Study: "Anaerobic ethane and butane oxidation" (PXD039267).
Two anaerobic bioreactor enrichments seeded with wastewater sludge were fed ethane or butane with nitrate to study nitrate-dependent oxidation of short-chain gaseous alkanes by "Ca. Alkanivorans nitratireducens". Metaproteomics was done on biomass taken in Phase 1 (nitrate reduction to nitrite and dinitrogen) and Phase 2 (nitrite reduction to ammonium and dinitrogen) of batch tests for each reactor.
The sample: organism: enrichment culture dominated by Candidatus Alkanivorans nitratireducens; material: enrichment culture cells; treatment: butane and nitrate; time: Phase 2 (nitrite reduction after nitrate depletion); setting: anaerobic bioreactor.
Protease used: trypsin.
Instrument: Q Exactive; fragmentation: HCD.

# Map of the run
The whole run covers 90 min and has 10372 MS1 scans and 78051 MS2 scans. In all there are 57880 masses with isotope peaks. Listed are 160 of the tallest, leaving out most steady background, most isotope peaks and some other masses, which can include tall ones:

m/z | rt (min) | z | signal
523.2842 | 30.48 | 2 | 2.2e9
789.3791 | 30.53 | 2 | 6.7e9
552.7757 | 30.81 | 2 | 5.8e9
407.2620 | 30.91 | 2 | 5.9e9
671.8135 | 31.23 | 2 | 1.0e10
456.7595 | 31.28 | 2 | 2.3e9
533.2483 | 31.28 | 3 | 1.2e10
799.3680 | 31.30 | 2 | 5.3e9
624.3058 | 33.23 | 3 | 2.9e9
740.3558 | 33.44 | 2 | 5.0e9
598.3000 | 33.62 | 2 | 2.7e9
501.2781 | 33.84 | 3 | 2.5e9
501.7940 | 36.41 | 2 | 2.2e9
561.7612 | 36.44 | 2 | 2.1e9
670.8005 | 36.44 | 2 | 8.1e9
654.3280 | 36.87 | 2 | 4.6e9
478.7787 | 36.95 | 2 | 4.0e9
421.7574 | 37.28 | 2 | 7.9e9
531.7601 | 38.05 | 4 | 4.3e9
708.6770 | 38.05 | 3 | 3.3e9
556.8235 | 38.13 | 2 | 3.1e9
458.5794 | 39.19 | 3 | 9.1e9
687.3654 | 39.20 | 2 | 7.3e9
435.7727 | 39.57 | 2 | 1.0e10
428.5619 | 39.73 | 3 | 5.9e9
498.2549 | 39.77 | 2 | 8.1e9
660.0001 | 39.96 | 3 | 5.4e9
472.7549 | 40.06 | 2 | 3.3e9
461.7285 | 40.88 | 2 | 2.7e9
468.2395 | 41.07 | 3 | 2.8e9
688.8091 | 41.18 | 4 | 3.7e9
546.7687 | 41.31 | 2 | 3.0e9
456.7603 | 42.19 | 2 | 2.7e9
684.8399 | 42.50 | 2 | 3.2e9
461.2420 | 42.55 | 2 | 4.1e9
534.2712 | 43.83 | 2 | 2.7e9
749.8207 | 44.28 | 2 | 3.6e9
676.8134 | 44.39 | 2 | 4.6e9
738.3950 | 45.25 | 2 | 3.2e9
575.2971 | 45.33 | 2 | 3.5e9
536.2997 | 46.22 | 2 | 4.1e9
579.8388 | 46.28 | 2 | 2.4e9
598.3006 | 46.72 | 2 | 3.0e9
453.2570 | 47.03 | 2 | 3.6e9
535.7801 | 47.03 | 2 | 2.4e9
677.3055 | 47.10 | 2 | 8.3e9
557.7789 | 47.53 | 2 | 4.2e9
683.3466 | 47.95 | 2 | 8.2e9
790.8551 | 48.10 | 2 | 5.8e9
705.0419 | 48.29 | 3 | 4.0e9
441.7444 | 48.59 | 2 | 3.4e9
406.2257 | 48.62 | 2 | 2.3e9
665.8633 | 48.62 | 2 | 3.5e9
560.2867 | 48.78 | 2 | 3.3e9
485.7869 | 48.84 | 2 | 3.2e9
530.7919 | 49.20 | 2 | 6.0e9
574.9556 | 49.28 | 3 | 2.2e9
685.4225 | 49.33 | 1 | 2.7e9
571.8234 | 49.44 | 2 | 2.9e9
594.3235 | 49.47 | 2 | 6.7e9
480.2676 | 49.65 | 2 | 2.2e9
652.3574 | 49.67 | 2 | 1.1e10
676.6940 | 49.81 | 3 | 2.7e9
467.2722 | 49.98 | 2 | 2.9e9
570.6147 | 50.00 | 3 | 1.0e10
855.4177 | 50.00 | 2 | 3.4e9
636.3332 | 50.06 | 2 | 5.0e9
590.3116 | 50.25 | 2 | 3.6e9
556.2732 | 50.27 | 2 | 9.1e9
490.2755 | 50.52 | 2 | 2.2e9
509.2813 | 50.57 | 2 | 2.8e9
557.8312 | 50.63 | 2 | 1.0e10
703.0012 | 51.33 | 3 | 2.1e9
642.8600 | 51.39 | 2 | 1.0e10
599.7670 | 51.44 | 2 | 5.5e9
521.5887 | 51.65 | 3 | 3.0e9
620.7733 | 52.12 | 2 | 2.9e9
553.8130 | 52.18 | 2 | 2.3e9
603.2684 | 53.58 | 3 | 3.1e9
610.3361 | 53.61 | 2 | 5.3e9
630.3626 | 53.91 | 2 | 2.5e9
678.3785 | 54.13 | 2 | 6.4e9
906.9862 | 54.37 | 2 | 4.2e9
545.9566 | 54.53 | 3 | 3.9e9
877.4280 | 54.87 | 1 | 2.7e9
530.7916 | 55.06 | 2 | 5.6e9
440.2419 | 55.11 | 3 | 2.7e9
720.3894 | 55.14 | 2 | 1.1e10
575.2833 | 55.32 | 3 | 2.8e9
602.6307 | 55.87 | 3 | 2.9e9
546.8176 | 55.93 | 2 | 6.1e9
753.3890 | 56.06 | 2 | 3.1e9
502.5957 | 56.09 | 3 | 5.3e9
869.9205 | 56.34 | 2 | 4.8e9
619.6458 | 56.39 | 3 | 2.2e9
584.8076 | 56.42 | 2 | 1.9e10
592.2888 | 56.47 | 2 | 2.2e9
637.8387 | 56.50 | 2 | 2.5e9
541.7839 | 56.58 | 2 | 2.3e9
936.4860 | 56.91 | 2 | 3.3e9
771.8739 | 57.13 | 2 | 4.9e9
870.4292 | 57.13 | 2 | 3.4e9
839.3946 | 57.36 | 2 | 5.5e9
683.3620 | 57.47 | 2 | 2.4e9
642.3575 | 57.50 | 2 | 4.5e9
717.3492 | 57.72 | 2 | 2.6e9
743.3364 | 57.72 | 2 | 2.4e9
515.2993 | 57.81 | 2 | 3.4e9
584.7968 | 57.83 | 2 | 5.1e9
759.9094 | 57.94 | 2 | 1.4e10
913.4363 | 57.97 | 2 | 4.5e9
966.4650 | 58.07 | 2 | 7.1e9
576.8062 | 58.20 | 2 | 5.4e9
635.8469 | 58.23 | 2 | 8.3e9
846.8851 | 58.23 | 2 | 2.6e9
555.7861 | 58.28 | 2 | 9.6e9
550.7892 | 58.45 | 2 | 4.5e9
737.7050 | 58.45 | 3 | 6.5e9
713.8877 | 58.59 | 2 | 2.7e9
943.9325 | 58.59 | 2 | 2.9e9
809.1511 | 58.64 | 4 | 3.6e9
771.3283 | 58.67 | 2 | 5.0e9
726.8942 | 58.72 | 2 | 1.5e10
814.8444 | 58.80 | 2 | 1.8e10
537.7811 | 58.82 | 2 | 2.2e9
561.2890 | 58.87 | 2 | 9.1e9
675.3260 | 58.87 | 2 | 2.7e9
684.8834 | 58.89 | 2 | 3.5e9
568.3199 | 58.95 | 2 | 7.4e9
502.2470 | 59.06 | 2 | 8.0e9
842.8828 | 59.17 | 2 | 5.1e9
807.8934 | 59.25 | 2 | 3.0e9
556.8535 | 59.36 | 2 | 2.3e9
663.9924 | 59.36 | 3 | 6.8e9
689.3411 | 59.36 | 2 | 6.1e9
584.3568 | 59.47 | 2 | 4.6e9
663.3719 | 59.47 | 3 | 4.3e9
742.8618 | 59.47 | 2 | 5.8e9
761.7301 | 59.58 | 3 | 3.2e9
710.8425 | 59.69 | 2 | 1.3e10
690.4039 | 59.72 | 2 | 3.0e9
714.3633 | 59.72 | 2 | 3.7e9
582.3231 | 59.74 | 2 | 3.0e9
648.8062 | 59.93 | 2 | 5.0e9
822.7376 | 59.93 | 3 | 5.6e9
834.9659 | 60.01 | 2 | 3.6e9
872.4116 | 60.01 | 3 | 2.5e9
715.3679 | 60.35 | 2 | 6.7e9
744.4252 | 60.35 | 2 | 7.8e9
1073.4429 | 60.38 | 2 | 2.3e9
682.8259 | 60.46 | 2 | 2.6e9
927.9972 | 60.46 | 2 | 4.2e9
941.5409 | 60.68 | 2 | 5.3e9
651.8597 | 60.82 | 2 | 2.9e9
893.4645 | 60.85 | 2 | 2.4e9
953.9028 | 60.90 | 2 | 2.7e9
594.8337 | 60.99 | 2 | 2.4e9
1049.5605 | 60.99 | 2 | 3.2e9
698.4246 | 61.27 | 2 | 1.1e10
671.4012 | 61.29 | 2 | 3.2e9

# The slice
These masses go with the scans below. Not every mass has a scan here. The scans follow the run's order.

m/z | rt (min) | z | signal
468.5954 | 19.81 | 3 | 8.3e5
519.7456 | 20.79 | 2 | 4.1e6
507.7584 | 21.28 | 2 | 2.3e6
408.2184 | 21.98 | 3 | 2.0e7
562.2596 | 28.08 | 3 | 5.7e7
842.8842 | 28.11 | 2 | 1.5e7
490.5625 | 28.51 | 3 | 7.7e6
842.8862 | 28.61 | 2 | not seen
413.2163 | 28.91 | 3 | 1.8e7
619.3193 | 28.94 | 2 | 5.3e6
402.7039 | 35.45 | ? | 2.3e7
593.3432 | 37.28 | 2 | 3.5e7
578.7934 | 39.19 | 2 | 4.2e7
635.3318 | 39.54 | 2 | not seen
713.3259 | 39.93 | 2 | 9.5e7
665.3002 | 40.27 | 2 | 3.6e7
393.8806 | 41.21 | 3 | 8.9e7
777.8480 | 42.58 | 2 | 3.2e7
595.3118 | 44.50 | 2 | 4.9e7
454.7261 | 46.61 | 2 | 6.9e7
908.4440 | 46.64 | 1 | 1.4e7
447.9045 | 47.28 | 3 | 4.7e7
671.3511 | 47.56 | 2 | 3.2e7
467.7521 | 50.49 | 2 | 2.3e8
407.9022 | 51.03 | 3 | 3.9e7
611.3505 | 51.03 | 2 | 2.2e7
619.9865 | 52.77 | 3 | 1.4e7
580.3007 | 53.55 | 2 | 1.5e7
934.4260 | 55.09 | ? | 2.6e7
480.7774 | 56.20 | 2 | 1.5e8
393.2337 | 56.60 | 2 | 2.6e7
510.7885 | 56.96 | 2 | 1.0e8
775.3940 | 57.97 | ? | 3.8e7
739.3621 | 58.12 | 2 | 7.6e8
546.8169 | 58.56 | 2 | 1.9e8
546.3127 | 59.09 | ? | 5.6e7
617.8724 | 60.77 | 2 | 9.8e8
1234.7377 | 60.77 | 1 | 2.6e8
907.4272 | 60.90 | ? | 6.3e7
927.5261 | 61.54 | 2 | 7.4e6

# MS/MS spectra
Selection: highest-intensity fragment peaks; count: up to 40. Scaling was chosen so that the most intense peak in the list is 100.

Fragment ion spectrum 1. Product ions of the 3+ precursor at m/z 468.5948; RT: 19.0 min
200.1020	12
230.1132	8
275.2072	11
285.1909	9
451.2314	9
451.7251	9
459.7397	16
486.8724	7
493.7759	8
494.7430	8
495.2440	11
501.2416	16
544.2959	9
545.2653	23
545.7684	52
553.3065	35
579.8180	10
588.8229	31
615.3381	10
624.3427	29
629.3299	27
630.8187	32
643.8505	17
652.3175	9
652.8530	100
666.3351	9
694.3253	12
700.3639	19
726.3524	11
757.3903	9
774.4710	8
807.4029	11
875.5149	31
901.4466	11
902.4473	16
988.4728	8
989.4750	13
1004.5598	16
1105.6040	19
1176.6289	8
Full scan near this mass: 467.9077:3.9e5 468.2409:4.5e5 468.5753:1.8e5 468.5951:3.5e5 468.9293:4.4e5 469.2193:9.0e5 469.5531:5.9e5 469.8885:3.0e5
Call: VGAATETELKEKK, 0.99
Labelled peaks: {"200.1020": "int(GAA)", "275.2072": "y2+", "493.7759": "y8-H2O++", "544.2959": "y9-H2O++", "553.3065": "y9++", "579.8180": "y10-H2O++", "588.8229": "y10++", "615.3381": "y11-H2O++", "624.3427": "y11++", "629.3299": "b12++", "643.8505": "y12-H2O++", "652.8530": "y12++", "774.4710": "y6+", "875.5149": "y7+", "1004.5598": "y8+", "1105.6040": "y9+", "1176.6289": "y10+"}

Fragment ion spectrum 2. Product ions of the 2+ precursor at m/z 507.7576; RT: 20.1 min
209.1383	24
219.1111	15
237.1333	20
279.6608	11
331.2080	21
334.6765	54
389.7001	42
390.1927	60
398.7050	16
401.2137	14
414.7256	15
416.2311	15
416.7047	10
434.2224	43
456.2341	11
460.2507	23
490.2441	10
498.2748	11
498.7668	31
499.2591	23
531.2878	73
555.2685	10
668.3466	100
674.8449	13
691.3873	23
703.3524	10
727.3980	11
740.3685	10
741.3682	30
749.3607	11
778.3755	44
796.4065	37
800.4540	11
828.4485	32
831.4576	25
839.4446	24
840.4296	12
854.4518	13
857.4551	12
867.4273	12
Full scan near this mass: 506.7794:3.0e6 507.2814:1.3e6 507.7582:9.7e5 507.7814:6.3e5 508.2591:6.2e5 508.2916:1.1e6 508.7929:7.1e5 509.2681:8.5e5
Call: AFQLQDHR, 0.85
Labelled peaks: {"219.1111": "b2+", "334.6765": "y5++", "389.7001": "y6-H2O++", "390.1927": "y6-NH3++", "398.7050": "y6++", "460.2507": "b4+", "555.2685": "y4+", "668.3466": "y5+", "703.3524": "b6+", "796.4065": "y6+"}

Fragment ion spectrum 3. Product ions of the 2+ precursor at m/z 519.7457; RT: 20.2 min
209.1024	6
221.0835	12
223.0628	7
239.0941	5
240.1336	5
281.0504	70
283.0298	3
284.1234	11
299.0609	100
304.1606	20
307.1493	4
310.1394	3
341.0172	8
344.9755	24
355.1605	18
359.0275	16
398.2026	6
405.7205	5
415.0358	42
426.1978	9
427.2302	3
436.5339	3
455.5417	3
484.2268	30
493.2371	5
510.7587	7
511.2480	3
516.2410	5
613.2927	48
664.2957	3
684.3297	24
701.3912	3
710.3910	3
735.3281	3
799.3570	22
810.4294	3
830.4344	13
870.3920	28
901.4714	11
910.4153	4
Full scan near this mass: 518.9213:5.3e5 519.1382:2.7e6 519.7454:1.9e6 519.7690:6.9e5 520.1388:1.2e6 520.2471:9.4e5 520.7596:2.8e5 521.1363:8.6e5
Call: EQPAPDPER, 0.55 / EQAPPDPER, 0.15
Two adjacent residues could be the other way round.
Labelled peaks under the best match: {"284.1234": "int(APD)", "304.1606": "y2+", "307.1493": "y5++", "310.1394": "int(PDP)", "355.1605": "b3+", "398.2026": "a4+", "426.1978": "b4+", "516.2410": "y4+", "613.2927": "y5+", "684.3297": "y6+", "735.3281": "b7+"}

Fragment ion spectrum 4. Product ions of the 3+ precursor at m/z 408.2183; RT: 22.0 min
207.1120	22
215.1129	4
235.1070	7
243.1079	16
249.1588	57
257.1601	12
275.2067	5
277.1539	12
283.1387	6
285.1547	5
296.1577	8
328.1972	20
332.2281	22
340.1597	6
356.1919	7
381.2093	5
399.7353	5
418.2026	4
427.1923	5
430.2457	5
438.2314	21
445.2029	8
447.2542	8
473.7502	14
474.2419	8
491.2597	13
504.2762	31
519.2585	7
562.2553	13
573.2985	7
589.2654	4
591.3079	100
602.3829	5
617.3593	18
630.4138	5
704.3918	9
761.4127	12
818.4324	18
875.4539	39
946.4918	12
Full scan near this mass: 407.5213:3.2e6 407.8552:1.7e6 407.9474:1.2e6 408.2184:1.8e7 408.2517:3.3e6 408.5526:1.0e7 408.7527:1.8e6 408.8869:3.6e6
Call: LQTTFIYVTH, 0.25
Labelled peaks: {"356.1919": "y3+", "381.2093": "y6-H2O++", "491.2597": "y8++", "519.2585": "y4+", "573.2985": "b5-H2O+", "591.3079": "b5+", "704.3918": "b6+", "761.4127": "y6-H2O+"}

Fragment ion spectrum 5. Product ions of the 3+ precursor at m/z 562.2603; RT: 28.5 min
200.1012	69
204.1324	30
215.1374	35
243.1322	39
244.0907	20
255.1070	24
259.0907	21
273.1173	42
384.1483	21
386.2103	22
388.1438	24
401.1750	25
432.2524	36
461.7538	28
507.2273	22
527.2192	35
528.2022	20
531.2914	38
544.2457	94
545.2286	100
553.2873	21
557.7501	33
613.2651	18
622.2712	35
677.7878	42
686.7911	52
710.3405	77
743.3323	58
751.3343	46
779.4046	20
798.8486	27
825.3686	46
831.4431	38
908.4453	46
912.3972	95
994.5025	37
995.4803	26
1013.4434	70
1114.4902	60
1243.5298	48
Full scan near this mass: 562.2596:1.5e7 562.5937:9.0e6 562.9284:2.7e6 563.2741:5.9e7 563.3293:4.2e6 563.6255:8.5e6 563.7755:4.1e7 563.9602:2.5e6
Call: AQIEETTSDYDREK, 0.99
Labelled peaks: {"200.1012": "b2+", "215.1374": "int(IE-CO)", "243.1322": "int(IE)", "259.0907": "int(EE)", "401.1750": "int(DRE)", "432.2524": "y3+", "507.2273": "y8++", "557.7501": "y9++", "613.2651": "y10-H2O++", "622.2712": "y10++", "677.7878": "y11-H2O++", "686.7911": "y11++", "710.3405": "y5+", "743.3323": "y12++", "798.8486": "y13-NH3++", "825.3686": "y6+", "912.3972": "y7+", "1013.4434": "y8+", "1114.4902": "y9+", "1243.5298": "y10+"}

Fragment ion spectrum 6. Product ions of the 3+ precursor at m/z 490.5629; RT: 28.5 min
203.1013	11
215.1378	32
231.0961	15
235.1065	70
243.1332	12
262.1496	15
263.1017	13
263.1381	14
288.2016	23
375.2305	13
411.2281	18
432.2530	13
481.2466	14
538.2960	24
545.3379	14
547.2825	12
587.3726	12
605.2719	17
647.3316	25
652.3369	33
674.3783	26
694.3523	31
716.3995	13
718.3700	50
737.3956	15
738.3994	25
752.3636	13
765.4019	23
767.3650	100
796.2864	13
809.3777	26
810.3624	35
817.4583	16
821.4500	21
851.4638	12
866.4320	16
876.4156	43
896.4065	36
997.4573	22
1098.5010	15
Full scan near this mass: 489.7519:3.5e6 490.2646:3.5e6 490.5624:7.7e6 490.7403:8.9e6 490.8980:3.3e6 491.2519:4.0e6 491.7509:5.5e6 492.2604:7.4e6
Call: IEETTSDFDREK, 0.99
Labelled peaks: {"215.1378": "a2+", "243.1332": "b2+", "432.2530": "y3+", "547.2825": "y4+", "605.2719": "y10-H2O++", "694.3523": "y5+", "809.3777": "y6+", "896.4065": "y7+", "997.4573": "y8+", "1098.5010": "y9+"}

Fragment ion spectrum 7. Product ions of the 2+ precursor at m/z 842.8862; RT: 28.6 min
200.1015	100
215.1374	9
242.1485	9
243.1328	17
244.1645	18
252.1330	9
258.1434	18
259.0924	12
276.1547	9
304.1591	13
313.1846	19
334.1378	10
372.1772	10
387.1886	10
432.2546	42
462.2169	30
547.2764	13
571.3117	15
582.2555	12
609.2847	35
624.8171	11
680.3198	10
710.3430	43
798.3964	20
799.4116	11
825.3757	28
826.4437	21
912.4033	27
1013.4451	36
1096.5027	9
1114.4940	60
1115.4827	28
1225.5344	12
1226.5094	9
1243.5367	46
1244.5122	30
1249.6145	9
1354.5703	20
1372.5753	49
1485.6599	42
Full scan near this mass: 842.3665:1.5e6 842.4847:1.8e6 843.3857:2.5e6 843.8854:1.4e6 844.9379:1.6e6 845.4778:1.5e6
Same neutral mass as scan 5, in a different charge state and at about the same time. The peaks in common include that scan's b2+, y3+, y5+, y6+, y7+, y8+, y9+ and y10+.
Call: AQIEETTSDYDREK, 0.99
Labelled peaks: {"200.1015": "b2+", "215.1374": "int(IE-CO)", "242.1485": "int(QI)", "243.1328": "int(IE)", "258.1434": "y2-H2O+", "259.0924": "int(EE)", "276.1547": "y2+", "313.1846": "b3+", "372.1772": "int(IEE)", "432.2546": "y3+", "547.2764": "y4+", "710.3430": "y5+", "825.3757": "y6+", "912.4033": "y7+", "1013.4451": "y8+", "1114.4940": "y9+", "1225.5344": "y10-H2O+", "1226.5094": "y10-NH3+", "1243.5367": "y10+", "1354.5703": "y11-H2O+", "1372.5753": "y11+", "1485.6599": "y12+"}

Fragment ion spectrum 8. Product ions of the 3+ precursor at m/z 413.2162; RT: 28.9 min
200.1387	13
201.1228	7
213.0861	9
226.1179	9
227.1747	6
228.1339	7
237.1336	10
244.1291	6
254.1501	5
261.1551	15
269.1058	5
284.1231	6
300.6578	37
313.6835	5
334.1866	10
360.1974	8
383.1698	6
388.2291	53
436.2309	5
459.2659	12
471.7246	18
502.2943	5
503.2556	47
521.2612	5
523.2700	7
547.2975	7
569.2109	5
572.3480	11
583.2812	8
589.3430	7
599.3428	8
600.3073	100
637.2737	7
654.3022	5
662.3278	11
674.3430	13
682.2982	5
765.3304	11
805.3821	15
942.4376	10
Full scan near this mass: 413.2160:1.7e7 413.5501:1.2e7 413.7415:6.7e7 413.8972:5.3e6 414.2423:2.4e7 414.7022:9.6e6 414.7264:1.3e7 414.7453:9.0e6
Call: VPVHMGDQINK, 0.99
Labelled peaks: {"200.1387": "int(IN-CO)", "228.1339": "int(IN)", "237.1336": "int(VH)", "244.1291": "y2-NH3+", "261.1551": "y2+", "269.1058": "int(HM)", "334.1866": "int(PVH)", "471.7246": "y8++", "502.2943": "y4+", "521.2612": "y9++", "637.2737": "int(PVHMGD)", "674.3430": "y6+", "805.3821": "y7+", "942.4376": "y8+"}

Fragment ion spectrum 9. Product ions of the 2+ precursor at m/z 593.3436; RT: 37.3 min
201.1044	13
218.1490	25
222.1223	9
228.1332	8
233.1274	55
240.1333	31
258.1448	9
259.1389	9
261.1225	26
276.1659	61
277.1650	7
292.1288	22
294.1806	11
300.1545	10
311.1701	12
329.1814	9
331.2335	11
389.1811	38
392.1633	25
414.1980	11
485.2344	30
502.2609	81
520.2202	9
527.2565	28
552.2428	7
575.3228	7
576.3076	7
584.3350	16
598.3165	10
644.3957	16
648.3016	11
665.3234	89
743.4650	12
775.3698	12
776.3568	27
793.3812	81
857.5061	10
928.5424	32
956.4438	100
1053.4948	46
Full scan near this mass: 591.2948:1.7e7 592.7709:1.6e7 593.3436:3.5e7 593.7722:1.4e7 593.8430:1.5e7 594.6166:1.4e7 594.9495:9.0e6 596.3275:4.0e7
Call: EKANVEALIAK, 0.99
Labelled peaks: {"218.1490": "y2+", "240.1333": "b2-H2O+", "258.1448": "b2+", "311.1701": "b3-H2O+", "329.1814": "b3+", "331.2335": "y3+", "584.3350": "precursor-H2O++", "644.3957": "y6+", "743.4650": "y7+", "857.5061": "y8+", "928.5424": "y9+"}

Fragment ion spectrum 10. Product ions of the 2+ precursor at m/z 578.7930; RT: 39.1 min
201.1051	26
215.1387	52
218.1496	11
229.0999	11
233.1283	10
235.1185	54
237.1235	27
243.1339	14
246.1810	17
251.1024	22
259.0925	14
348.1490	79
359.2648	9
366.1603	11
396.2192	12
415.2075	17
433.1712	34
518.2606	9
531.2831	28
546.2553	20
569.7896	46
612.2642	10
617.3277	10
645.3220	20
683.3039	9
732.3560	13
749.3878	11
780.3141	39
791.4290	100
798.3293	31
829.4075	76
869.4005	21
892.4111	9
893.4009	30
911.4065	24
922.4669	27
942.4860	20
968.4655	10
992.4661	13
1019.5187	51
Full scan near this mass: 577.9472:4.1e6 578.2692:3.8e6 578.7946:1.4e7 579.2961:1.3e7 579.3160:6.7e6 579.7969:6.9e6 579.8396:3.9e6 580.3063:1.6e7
Call: HPMPYGDLVK, 0.99
Labelled peaks: {"201.1051": "int(PM-CO)", "229.0999": "int(PM)", "235.1185": "b2+", "246.1810": "y2+", "348.1490": "b3-H2O+", "359.2648": "y3+", "366.1603": "b3+", "396.2192": "y7++", "433.1712": "int(PYGD)", "546.2553": "int(PYGDL)", "569.7896": "precursor-H2O++", "645.3220": "int(PYGDLV)", "683.3039": "b6+", "780.3141": "b7-H2O+", "791.4290": "y7+", "798.3293": "b7+", "893.4009": "b8-H2O+", "911.4065": "b8+", "922.4669": "y8+", "992.4661": "b9-H2O+", "1019.5187": "y9+"}

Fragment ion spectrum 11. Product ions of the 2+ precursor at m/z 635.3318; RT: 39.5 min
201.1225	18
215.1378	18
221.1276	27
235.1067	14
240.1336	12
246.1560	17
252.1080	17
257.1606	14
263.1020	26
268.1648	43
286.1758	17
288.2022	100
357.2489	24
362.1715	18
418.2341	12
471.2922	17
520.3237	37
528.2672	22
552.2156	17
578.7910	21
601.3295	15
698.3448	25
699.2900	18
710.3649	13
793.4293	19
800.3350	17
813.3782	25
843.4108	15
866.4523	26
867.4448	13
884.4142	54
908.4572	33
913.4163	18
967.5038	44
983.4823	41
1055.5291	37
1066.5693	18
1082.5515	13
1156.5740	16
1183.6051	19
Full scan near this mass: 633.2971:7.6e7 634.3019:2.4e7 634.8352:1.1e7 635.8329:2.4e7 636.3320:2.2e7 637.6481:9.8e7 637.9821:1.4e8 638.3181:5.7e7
Call: ITFDANHNPIK, 0.99
Labelled peaks: {"215.1378": "b2+", "357.2489": "y3+", "471.2922": "y4+", "528.2672": "y9++", "578.7910": "y10++", "793.4293": "y7+", "908.4572": "y8+", "913.4163": "b8+", "1055.5291": "y9+", "1156.5740": "y10+"}

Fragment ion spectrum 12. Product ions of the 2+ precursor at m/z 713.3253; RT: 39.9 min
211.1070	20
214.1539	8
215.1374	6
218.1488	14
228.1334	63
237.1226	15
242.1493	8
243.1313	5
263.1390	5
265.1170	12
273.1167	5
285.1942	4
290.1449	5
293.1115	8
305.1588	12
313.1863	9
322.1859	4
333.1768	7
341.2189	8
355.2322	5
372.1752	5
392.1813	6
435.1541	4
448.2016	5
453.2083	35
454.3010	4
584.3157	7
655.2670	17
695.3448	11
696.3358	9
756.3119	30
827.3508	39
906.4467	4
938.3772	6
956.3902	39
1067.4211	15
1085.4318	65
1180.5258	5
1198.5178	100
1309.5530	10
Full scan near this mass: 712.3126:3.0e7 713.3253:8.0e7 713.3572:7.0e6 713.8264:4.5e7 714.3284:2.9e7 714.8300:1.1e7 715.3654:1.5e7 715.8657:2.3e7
Call: VQIEEATSDYDR, 0.99
Labelled peaks: {"211.1070": "b2-NH3+", "214.1539": "int(QI-CO)", "215.1374": "int(IE-CO)", "228.1334": "b2+", "242.1493": "int(QI)", "243.1313": "int(IE)", "273.1167": "y2-NH3+", "290.1449": "y2+", "341.2189": "b3+", "372.1752": "int(IEE)", "453.2083": "y3+", "655.2670": "y5+", "756.3119": "y6+", "827.3508": "y7+", "938.3772": "y8-H2O+", "956.3902": "y8+", "1067.4211": "y9-H2O+", "1085.4318": "y9+", "1198.5178": "y10+", "1309.5530": "y11-NH3+"}

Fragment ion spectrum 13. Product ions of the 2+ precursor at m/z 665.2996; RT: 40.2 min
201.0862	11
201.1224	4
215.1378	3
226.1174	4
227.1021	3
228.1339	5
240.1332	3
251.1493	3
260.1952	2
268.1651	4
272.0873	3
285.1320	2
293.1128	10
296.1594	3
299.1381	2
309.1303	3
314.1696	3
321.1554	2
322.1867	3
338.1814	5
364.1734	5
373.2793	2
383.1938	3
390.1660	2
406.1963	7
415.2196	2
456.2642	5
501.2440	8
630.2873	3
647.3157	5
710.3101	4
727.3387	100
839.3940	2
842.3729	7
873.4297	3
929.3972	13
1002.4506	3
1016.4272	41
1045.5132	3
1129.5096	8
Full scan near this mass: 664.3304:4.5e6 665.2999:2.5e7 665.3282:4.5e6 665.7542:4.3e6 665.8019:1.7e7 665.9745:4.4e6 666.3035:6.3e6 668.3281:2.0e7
Call: EAISSDPEYYR, 0.99
Labelled peaks: {"201.0862": "b2+", "201.1224": "int(IS)", "227.1021": "int(PE)", "293.1128": "int(EY)", "296.1594": "b3-H2O+", "314.1696": "b3+", "321.1554": "y2-NH3+", "338.1814": "y2+", "364.1734": "y5++", "383.1938": "b4-H2O+", "390.1660": "int(PEY)", "501.2440": "y3+", "630.2873": "y4+", "710.3101": "y5-NH3+", "727.3387": "y5+", "842.3729": "y6+", "929.3972": "y7+", "1016.4272": "y8+", "1129.5096": "y9+"}

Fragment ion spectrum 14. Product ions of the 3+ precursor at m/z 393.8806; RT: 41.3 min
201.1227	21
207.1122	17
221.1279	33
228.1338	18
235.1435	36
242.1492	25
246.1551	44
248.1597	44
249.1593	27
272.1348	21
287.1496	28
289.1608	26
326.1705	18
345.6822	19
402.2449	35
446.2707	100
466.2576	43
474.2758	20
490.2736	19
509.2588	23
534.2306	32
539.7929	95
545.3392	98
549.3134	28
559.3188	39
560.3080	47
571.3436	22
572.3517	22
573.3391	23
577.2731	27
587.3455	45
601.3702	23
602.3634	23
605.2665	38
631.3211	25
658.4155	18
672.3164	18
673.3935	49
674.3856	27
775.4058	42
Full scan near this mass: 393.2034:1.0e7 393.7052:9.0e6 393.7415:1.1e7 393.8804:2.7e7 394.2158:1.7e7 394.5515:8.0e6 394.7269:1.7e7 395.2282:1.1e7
Call: TFRPEFLNR, 0.99
Labelled peaks: {"221.1279": "a2+", "272.1348": "y2-NH3+", "289.1608": "y2+", "402.2449": "y3+", "466.2576": "y7++", "539.7929": "y8++", "549.3134": "y4+", "631.3211": "b5+", "775.4058": "y6+"}

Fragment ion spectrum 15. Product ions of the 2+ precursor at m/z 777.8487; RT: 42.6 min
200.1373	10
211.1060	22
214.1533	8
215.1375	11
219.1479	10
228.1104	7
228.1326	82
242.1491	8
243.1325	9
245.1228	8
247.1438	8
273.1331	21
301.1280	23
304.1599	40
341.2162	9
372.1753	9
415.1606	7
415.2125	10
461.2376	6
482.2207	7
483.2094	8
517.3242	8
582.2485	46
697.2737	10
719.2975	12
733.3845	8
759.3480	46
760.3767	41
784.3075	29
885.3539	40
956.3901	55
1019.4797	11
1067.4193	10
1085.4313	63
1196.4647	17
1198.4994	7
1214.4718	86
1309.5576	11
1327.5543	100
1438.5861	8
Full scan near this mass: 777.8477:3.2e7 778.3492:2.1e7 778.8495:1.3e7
Against scan 12, the neutral mass is about 129.05 Da heavier. Recurring here: scan 12's b2+ and b3+. Moved by the same mass: scan 12's y3+ to 582.2485 (y4+ here), y5+ to 784.3075 (y6+ here), y6+ to 885.3539 (y7+ here), y7+ to 956.3901 (y8+ here), y8+ to 1085.4313 (y9+ here).
Call: VQIEEATSDYDRE, 0.99
Labelled peaks: {"200.1373": "a2+", "211.1060": "b2-NH3+", "214.1533": "int(QI-CO)", "215.1375": "int(IE-CO)", "228.1326": "b2+", "242.1491": "int(QI)", "243.1325": "int(IE)", "304.1599": "y2+", "341.2162": "b3+", "372.1753": "int(IEE)", "582.2485": "y4+", "697.2737": "y5+", "784.3075": "y6+", "885.3539": "y7+", "956.3901": "y8+", "1067.4193": "y9-H2O+", "1085.4313": "y9+", "1196.4647": "y10-H2O+", "1214.4718": "y10+", "1309.5576": "y11-H2O+", "1327.5543": "y11+", "1438.5861": "y12-NH3+"}

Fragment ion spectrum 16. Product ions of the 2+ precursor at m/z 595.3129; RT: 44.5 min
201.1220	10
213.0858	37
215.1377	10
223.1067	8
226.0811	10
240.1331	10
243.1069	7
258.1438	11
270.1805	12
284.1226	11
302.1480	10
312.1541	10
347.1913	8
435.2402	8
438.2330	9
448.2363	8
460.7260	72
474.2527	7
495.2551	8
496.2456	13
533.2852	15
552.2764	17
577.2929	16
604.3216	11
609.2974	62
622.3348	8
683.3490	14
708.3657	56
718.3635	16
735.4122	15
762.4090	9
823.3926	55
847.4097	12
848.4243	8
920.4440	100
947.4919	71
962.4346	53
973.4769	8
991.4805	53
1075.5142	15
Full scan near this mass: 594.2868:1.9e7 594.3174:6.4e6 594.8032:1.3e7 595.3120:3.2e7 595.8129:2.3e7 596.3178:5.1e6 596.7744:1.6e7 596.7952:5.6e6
Call: VVAPDVGGGFGSK, 0.99
Labelled peaks: {"213.0858": "int(PD)", "270.1805": "b3+", "284.1226": "int(APD)", "312.1541": "int(PDV)", "438.2330": "y4+", "460.7260": "y10++", "495.2551": "y5+", "496.2456": "y11++", "552.2764": "y6+", "609.2974": "y7+", "708.3657": "y8+", "823.3926": "y9+", "920.4440": "y10+", "973.4769": "y11-H2O+", "991.4805": "y11+"}

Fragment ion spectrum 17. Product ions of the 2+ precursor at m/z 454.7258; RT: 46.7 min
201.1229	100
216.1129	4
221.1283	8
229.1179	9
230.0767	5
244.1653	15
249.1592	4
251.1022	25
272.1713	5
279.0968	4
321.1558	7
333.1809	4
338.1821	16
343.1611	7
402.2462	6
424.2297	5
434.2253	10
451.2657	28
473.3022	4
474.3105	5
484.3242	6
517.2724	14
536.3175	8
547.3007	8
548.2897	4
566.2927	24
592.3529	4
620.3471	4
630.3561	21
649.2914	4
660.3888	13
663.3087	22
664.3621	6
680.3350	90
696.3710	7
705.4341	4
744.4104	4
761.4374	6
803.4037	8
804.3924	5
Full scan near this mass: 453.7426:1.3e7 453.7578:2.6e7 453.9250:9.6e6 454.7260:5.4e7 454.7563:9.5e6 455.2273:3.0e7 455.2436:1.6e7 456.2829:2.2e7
Call: DLNDLYR, 0.95
Labelled peaks: {"201.1229": "a2+", "229.1179": "b2+", "230.0767": "int(ND)", "321.1558": "y2-NH3+", "338.1821": "y2+", "343.1611": "b3+", "451.2657": "y3+", "566.2927": "y4+", "663.3087": "y5-NH3+", "680.3350": "y5+"}

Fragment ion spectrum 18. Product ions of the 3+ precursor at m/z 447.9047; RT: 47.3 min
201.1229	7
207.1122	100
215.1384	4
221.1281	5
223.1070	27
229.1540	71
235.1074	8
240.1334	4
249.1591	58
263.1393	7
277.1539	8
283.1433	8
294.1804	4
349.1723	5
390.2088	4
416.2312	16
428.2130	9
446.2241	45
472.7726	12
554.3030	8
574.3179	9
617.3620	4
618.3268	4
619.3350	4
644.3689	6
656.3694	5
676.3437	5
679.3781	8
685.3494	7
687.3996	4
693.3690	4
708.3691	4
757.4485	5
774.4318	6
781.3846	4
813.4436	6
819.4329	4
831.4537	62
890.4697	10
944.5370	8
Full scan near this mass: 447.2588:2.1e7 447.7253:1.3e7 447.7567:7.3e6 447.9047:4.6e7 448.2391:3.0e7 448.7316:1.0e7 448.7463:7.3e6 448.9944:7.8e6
Call: SFYIGSLKPSDK, 0.99
Labelled peaks: {"201.1229": "int(SL)", "207.1122": "a2+", "235.1074": "b2+", "249.1591": "int(YI-CO)", "277.1539": "int(YI)", "349.1723": "y3+", "416.2312": "y8++", "428.2130": "y4-H2O+", "446.2241": "y4+", "472.7726": "y9++", "554.3030": "y10++", "574.3179": "y5+", "687.3996": "y6+", "774.4318": "y7+", "813.4436": "y8-H2O+", "831.4537": "y8+", "944.5370": "y9+"}

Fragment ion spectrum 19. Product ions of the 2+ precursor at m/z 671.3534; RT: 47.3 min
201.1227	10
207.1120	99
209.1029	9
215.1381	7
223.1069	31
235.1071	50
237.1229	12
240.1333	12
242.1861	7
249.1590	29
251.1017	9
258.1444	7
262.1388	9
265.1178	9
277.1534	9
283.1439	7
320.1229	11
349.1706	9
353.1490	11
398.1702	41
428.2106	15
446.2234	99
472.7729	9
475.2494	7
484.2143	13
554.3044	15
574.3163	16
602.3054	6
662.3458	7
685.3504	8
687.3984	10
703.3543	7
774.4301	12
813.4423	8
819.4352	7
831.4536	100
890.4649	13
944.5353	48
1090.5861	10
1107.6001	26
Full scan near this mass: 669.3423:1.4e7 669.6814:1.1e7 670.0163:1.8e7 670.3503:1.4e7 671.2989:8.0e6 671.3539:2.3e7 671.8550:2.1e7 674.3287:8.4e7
Same neutral mass as scan 18, in a different charge state and at about the same time. Recurring here: scan 18's y4+, y5+, y6+, y7+, y8+, y9+, y9++ and y10++.
Call: SFYIGSLKPSDK, 0.99
Labelled peaks: {"201.1227": "int(SL)", "207.1120": "a2+", "235.1071": "b2+", "240.1333": "int(IGS-H2O)", "242.1861": "int(LK)", "249.1590": "int(YI-CO)", "258.1444": "int(IGS)", "262.1388": "y2+", "277.1534": "int(YI)", "349.1706": "y3+", "398.1702": "b3+", "428.2106": "y4-H2O+", "446.2234": "y4+", "472.7729": "y9++", "554.3044": "y10++", "574.3163": "y5+", "662.3458": "precursor-H2O++", "687.3984": "y6+", "774.4301": "y7+", "813.4423": "y8-H2O+", "831.4536": "y8+", "944.5353": "y9+", "1107.6001": "y10+"}

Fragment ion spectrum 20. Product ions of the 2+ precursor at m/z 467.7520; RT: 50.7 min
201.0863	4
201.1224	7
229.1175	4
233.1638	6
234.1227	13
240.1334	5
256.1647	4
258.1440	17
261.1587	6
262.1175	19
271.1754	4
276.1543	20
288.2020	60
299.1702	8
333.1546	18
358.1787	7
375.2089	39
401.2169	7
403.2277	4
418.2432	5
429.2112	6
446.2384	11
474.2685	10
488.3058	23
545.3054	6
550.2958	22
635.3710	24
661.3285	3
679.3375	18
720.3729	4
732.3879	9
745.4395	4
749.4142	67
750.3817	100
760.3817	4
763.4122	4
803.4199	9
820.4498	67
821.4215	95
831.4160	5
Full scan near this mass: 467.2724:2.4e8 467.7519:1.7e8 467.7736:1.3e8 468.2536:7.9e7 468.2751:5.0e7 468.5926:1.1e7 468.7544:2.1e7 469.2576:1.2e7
Call: LAAEDFRL, 0.98
Labelled peaks: {"201.0863": "int(AE)", "256.1647": "b3+", "271.1754": "y2-NH3+", "288.2020": "y2+", "418.2432": "y3-NH3+", "550.2958": "y4+", "661.3285": "y5-H2O+", "679.3375": "y5+", "750.3817": "y6+", "821.4215": "y7+"}

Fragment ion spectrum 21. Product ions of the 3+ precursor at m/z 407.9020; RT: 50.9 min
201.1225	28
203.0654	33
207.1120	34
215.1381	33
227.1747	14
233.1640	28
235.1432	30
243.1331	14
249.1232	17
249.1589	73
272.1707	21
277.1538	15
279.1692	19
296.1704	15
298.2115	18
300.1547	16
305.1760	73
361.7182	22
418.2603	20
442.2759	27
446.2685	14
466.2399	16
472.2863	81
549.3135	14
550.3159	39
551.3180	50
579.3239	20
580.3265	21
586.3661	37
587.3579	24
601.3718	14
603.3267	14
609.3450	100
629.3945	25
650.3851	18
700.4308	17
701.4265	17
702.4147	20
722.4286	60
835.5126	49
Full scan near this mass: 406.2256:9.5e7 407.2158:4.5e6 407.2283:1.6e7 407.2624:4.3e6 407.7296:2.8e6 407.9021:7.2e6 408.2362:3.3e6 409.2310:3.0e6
Call: SDAILLHSLPR, 0.99
Labelled peaks: {"203.0654": "b2+", "272.1707": "y2+", "296.1704": "y5-H2O++", "298.2115": "int(AIL)", "300.1547": "int(DAI)", "305.1760": "y5++", "361.7182": "y6++", "418.2603": "y7++", "472.2863": "y4+", "609.3450": "y5+", "722.4286": "y6+", "835.5126": "y7+"}

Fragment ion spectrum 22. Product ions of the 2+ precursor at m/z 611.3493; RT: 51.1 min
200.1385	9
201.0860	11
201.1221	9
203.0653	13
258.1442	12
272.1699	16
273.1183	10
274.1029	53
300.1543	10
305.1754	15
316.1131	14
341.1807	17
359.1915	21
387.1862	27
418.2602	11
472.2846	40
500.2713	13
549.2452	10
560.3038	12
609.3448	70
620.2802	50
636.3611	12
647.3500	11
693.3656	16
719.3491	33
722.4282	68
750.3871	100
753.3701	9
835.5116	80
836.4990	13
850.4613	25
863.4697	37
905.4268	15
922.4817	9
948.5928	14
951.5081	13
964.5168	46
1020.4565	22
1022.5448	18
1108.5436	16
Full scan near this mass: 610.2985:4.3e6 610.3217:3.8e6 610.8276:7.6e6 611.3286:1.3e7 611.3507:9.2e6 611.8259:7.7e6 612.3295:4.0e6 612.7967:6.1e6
Same neutral mass as scan 21, at another charge and at about the same time. Shared peaks include that scan's b2+, y2+, y4+, y5+, y5++, y6+, y7+ and y7++.
Call: SDAILLHSLPR, 0.99
Labelled peaks: {"201.1221": "int(SL)", "203.0653": "b2+", "272.1699": "y2+", "274.1029": "b3+", "300.1543": "int(DAI)", "305.1754": "y5++", "359.1915": "a4+", "387.1862": "b4+", "418.2602": "y7++", "472.2846": "y4+", "500.2713": "b5+", "609.3448": "y5+", "722.4282": "y6+", "835.5116": "y7+", "948.5928": "y8+"}

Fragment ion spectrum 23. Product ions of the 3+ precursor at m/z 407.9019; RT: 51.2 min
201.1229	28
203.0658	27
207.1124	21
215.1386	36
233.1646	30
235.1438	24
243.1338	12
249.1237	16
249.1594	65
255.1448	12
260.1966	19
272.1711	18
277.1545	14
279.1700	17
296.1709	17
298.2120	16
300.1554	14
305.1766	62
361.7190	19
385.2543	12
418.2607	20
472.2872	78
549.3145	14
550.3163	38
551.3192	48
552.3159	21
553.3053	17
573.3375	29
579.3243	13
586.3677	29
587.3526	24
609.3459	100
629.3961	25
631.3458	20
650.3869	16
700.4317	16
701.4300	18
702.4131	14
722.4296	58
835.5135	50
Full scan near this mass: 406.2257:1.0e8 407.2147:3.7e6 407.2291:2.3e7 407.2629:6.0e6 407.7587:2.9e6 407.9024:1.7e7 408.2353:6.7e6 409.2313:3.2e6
The same neutral mass as scan 22, in a different charge state and at about the same time. Shared peaks include scan 22's b2+, y2+, y4+, y5+, y5++, y6+, y7+ and y7++.
Call: SDAILLHSLPR, 0.99
Labelled peaks: {"201.1229": "int(SL)", "203.0658": "b2+", "255.1448": "y2-NH3+", "272.1711": "y2+", "296.1709": "y5-H2O++", "298.2120": "int(AIL)", "300.1554": "int(DAI)", "305.1766": "y5++", "361.7190": "y6++", "385.2543": "y3+", "418.2607": "y7++", "472.2872": "y4+", "609.3459": "y5+", "722.4296": "y6+", "835.5135": "y7+"}

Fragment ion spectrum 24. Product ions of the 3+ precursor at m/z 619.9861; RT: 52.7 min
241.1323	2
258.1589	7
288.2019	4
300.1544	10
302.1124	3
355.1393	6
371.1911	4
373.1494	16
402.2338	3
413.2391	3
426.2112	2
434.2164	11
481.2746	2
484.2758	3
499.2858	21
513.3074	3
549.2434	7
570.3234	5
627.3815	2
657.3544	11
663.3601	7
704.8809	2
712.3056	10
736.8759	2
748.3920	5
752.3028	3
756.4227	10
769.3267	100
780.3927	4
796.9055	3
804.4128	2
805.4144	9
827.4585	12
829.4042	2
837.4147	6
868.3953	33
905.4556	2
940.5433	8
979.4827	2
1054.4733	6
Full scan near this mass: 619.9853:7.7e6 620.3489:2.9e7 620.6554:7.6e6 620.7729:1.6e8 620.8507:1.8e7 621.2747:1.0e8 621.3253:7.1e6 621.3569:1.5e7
Call: ALNSM(ox)GQDLERPLELR, 0.90
Labelled peaks: {"288.2019": "y2+", "513.3074": "y8++", "627.3815": "y5+", "663.3601": "y11++", "704.8809": "y12-CH4SO++", "736.8759": "y12++", "748.3920": "y13-CH4SO++", "780.3927": "y13++", "805.4144": "y14-CH4SO++", "837.4147": "y14++"}

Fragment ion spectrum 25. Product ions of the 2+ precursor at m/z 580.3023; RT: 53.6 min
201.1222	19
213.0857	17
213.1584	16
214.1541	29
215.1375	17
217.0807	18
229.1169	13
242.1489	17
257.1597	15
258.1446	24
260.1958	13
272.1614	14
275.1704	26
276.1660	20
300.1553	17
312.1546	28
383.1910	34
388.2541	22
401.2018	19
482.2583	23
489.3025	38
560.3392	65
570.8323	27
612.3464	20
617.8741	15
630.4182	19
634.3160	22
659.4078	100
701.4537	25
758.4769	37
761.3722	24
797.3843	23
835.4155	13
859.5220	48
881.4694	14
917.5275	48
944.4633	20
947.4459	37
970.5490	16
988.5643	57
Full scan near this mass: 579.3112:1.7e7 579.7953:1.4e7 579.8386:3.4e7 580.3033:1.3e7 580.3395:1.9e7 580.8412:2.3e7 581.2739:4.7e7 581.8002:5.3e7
Call: VLWEEDLQK, 0.70
Labelled peaks: {"213.1584": "b2+", "257.1597": "y2-H2O+", "258.1446": "y2-NH3+", "275.1704": "y2+", "388.2541": "y3+", "761.3722": "y6+", "947.4459": "y7+"}

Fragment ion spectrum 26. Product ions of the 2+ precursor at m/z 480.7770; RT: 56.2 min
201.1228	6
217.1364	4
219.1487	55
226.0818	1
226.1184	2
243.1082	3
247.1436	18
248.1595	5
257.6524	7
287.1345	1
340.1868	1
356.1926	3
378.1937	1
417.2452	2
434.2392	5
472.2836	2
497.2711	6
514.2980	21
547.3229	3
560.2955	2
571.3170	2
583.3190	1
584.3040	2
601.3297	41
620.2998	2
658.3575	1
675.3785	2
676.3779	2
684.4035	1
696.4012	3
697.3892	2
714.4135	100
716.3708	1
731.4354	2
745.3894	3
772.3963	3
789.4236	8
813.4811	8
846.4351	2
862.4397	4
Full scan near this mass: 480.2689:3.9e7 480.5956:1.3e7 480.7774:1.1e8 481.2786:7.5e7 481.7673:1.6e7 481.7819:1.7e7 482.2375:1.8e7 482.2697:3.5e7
Call: FVISPLER, 0.99
Labelled peaks: {"201.1228": "int(IS)", "219.1487": "a2+", "247.1436": "b2+", "257.6524": "y4++", "287.1345": "y2-NH3+", "340.1868": "int(PLE)", "417.2452": "y3+", "497.2711": "y4-NH3+", "514.2980": "y4+", "583.3190": "y5-H2O+", "584.3040": "y5-NH3+", "601.3297": "y5+", "696.4012": "y6-H2O+", "697.3892": "y6-NH3+", "714.4135": "y6+", "813.4811": "y7+"}

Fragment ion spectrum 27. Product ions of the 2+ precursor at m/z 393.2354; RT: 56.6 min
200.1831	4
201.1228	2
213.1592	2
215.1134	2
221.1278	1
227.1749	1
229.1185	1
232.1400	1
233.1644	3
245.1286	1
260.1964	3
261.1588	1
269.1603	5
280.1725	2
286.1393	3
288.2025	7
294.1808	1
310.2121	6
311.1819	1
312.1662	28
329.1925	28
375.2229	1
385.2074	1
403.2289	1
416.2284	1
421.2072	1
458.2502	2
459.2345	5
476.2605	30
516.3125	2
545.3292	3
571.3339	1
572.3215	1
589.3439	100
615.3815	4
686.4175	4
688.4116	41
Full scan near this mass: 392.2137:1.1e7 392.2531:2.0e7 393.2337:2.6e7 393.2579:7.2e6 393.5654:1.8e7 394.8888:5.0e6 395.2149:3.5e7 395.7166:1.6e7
Call: PVLFPGR, 0.99
Labelled peaks: {"213.1592": "int(VL)", "215.1134": "y2-NH3+", "232.1400": "y2+", "233.1644": "int(LF-CO)", "245.1286": "int(FP)", "261.1588": "int(LF)", "310.2121": "b3+", "311.1819": "y3-H2O+", "312.1662": "y3-NH3+", "329.1925": "y3+", "458.2502": "y4-H2O+", "459.2345": "y4-NH3+", "476.2605": "y4+", "572.3215": "y5-NH3+", "589.3439": "y5+", "688.4116": "y6+"}

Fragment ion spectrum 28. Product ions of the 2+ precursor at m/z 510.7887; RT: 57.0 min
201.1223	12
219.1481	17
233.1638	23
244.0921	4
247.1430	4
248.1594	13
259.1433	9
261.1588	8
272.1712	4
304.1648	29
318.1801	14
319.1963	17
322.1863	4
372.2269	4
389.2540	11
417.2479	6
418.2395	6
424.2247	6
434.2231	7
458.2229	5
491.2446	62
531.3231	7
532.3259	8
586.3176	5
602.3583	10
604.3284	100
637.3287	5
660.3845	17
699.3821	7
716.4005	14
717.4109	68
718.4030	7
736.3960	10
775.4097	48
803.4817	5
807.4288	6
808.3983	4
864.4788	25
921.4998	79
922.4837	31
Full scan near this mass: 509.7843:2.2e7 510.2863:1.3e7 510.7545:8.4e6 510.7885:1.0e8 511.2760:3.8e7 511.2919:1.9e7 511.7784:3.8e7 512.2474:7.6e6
Call: VGFLLGDATK, 0.99
Labelled peaks: {"233.1638": "int(FL-CO)", "244.0921": "int(GDA)", "248.1594": "y2+", "261.1588": "int(FL)", "304.1648": "b3+", "318.1801": "int(GFL)", "319.1963": "y3+", "389.2540": "a4+", "417.2479": "b4+", "434.2231": "y4+", "491.2446": "y5+", "586.3176": "y6-H2O+", "604.3284": "y6+", "717.4109": "y7+", "864.4788": "y8+", "921.4998": "y9+"}

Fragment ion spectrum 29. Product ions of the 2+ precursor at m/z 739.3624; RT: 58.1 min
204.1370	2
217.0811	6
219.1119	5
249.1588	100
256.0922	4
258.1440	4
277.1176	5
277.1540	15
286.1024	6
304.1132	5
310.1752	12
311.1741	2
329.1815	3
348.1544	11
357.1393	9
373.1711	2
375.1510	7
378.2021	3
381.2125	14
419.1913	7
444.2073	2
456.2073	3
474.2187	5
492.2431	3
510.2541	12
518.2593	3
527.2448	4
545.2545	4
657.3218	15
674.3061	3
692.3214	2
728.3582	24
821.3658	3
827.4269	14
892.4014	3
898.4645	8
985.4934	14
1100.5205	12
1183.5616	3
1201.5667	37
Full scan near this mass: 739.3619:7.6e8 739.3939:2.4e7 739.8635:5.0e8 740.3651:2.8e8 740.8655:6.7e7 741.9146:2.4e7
Call: YITDSAVAFEAYK, 0.99
Labelled peaks: {"217.0811": "int(TD)", "219.1119": "int(AF)", "249.1588": "a2+", "258.1440": "int(SAV)", "277.1176": "int(FE)", "277.1540": "b2+", "286.1024": "int(TDS-H2O)", "304.1132": "int(TDS)", "310.1752": "y2+", "329.1815": "int(SAVA)", "348.1544": "int(AFE)", "373.1711": "int(DSAV)", "375.1510": "int(TDSA)", "378.2021": "b3+", "381.2125": "y3+", "419.1913": "int(AFEA)", "492.2431": "y4-H2O+", "510.2541": "y4+", "657.3218": "y5+", "728.3582": "y6+", "827.4269": "y7+", "898.4645": "y8+", "985.4934": "y9+", "1100.5205": "y10+", "1183.5616": "y11-H2O+", "1201.5667": "y11+"}

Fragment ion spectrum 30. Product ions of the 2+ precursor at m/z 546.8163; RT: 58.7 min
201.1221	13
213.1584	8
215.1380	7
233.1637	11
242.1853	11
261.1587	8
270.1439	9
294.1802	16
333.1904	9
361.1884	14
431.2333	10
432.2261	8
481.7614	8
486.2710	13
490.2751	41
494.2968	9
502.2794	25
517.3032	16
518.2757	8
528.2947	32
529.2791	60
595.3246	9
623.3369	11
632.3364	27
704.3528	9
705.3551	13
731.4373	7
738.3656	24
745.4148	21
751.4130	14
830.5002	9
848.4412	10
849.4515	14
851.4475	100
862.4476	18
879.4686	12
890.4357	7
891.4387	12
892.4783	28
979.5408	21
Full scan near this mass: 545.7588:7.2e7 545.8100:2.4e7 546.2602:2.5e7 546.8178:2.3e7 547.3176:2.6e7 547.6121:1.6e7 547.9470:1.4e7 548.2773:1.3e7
Call: LVQGVGFLMK at M+1, 0.70
Labelled peaks: {"213.1584": "b2+", "595.3246": "y5+", "751.4130": "y7+", "862.4476": "y8-NH3+", "879.4686": "y8+"}

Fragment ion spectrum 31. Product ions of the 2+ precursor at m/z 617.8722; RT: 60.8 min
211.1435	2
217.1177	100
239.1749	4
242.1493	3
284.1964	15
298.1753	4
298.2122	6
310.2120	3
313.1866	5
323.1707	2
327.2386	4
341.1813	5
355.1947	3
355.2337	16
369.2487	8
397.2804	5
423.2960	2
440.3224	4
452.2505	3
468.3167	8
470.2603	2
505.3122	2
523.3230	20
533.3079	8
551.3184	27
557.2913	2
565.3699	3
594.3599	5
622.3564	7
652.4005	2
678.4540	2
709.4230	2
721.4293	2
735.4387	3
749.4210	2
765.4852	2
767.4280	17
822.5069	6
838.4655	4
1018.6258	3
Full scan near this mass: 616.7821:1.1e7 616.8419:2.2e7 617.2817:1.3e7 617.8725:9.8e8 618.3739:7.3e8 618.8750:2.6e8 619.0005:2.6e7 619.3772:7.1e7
Call: VAILAPLSGPVPT, 0.99
Labelled peaks: {"211.1435": "int(PL)", "217.1177": "y2+", "284.1964": "b3+", "298.1753": "y3-H2O+", "298.2122": "int(AIL)", "341.1813": "int(SGPV)", "355.1947": "int(PLSG)", "369.2487": "int(AILA)", "397.2804": "b4+", "440.3224": "a5+", "452.2505": "y5-H2O+", "468.3167": "b5+", "470.2603": "y5+", "551.3184": "int(PLSGPV)", "557.2913": "y6+", "565.3699": "b6+", "678.4540": "b7+", "749.4210": "y8-H2O+", "765.4852": "b8+", "767.4280": "y8+", "822.5069": "b9+", "838.4655": "y9+", "1018.6258": "b11+"}

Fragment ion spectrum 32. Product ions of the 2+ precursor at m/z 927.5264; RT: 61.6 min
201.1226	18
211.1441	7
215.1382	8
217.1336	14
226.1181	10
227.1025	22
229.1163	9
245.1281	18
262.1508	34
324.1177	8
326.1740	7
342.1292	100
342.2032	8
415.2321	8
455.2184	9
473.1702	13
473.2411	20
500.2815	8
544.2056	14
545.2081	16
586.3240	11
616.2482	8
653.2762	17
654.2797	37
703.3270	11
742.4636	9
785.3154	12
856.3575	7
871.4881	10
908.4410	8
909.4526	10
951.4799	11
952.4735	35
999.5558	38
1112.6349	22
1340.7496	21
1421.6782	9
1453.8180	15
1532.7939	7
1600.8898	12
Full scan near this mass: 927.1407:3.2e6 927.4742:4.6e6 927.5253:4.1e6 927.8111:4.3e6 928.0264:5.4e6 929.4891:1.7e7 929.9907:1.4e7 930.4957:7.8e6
Call: GVPFLDLIQEGNIGLIR, 0.90
Labelled peaks: {"342.2032": "int(LDL)", "500.2815": "y9++", "586.3240": "int(PFLDL)", "742.4636": "y7+", "871.4881": "y8+", "999.5558": "y9+", "1112.6349": "y10+", "1340.7496": "y12+", "1453.8180": "y13+", "1600.8898": "y14+"}

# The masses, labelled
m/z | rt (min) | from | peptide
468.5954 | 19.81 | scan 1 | VGAATETELKEKK
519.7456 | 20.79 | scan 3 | EQPAPDPER (uncertain)
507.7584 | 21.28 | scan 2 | AFQLQDHR
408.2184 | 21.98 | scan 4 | LQTTFIYVTH (only a guess)
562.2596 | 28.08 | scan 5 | AQIEETTSDYDREK
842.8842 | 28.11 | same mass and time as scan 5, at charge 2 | AQIEETTSDYDREK
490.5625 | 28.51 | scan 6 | IEETTSDFDREK
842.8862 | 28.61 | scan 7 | AQIEETTSDYDREK
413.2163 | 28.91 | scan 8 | VPVHMGDQINK
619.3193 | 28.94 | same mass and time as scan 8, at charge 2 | VPVHMGDQINK
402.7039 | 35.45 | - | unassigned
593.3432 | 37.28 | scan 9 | EKANVEALIAK
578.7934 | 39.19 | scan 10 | HPMPYGDLVK
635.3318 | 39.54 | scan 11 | ITFDANHNPIK
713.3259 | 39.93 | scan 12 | VQIEEATSDYDR
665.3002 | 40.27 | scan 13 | EAISSDPEYYR
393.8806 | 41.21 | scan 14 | TFRPEFLNR
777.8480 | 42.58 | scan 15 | VQIEEATSDYDRE
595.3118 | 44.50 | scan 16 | VVAPDVGGGFGSK
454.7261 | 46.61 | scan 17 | DLNDLYR
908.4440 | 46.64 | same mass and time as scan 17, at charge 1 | DLNDLYR
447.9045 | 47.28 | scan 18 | SFYIGSLKPSDK
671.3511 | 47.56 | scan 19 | SFYIGSLKPSDK
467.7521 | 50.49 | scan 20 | LAAEDFRL
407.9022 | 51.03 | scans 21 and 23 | SDAILLHSLPR
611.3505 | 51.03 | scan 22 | SDAILLHSLPR
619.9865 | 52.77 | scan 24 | ALNSM(ox)GQDLERPLELR
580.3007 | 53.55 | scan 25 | VLWEEDLQK (uncertain)
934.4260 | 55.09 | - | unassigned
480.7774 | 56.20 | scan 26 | FVISPLER
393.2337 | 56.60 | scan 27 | PVLFPGR
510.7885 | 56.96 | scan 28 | VGFLLGDATK
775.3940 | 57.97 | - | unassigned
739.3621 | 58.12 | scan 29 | YITDSAVAFEAYK
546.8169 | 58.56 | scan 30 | LVQGVGFLMK at M+1 (uncertain)
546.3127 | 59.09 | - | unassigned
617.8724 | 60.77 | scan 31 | VAILAPLSGPVPT
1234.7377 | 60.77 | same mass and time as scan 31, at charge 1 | VAILAPLSGPVPT
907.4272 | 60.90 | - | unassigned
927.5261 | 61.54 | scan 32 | GVPFLDLIQEGNIGLIR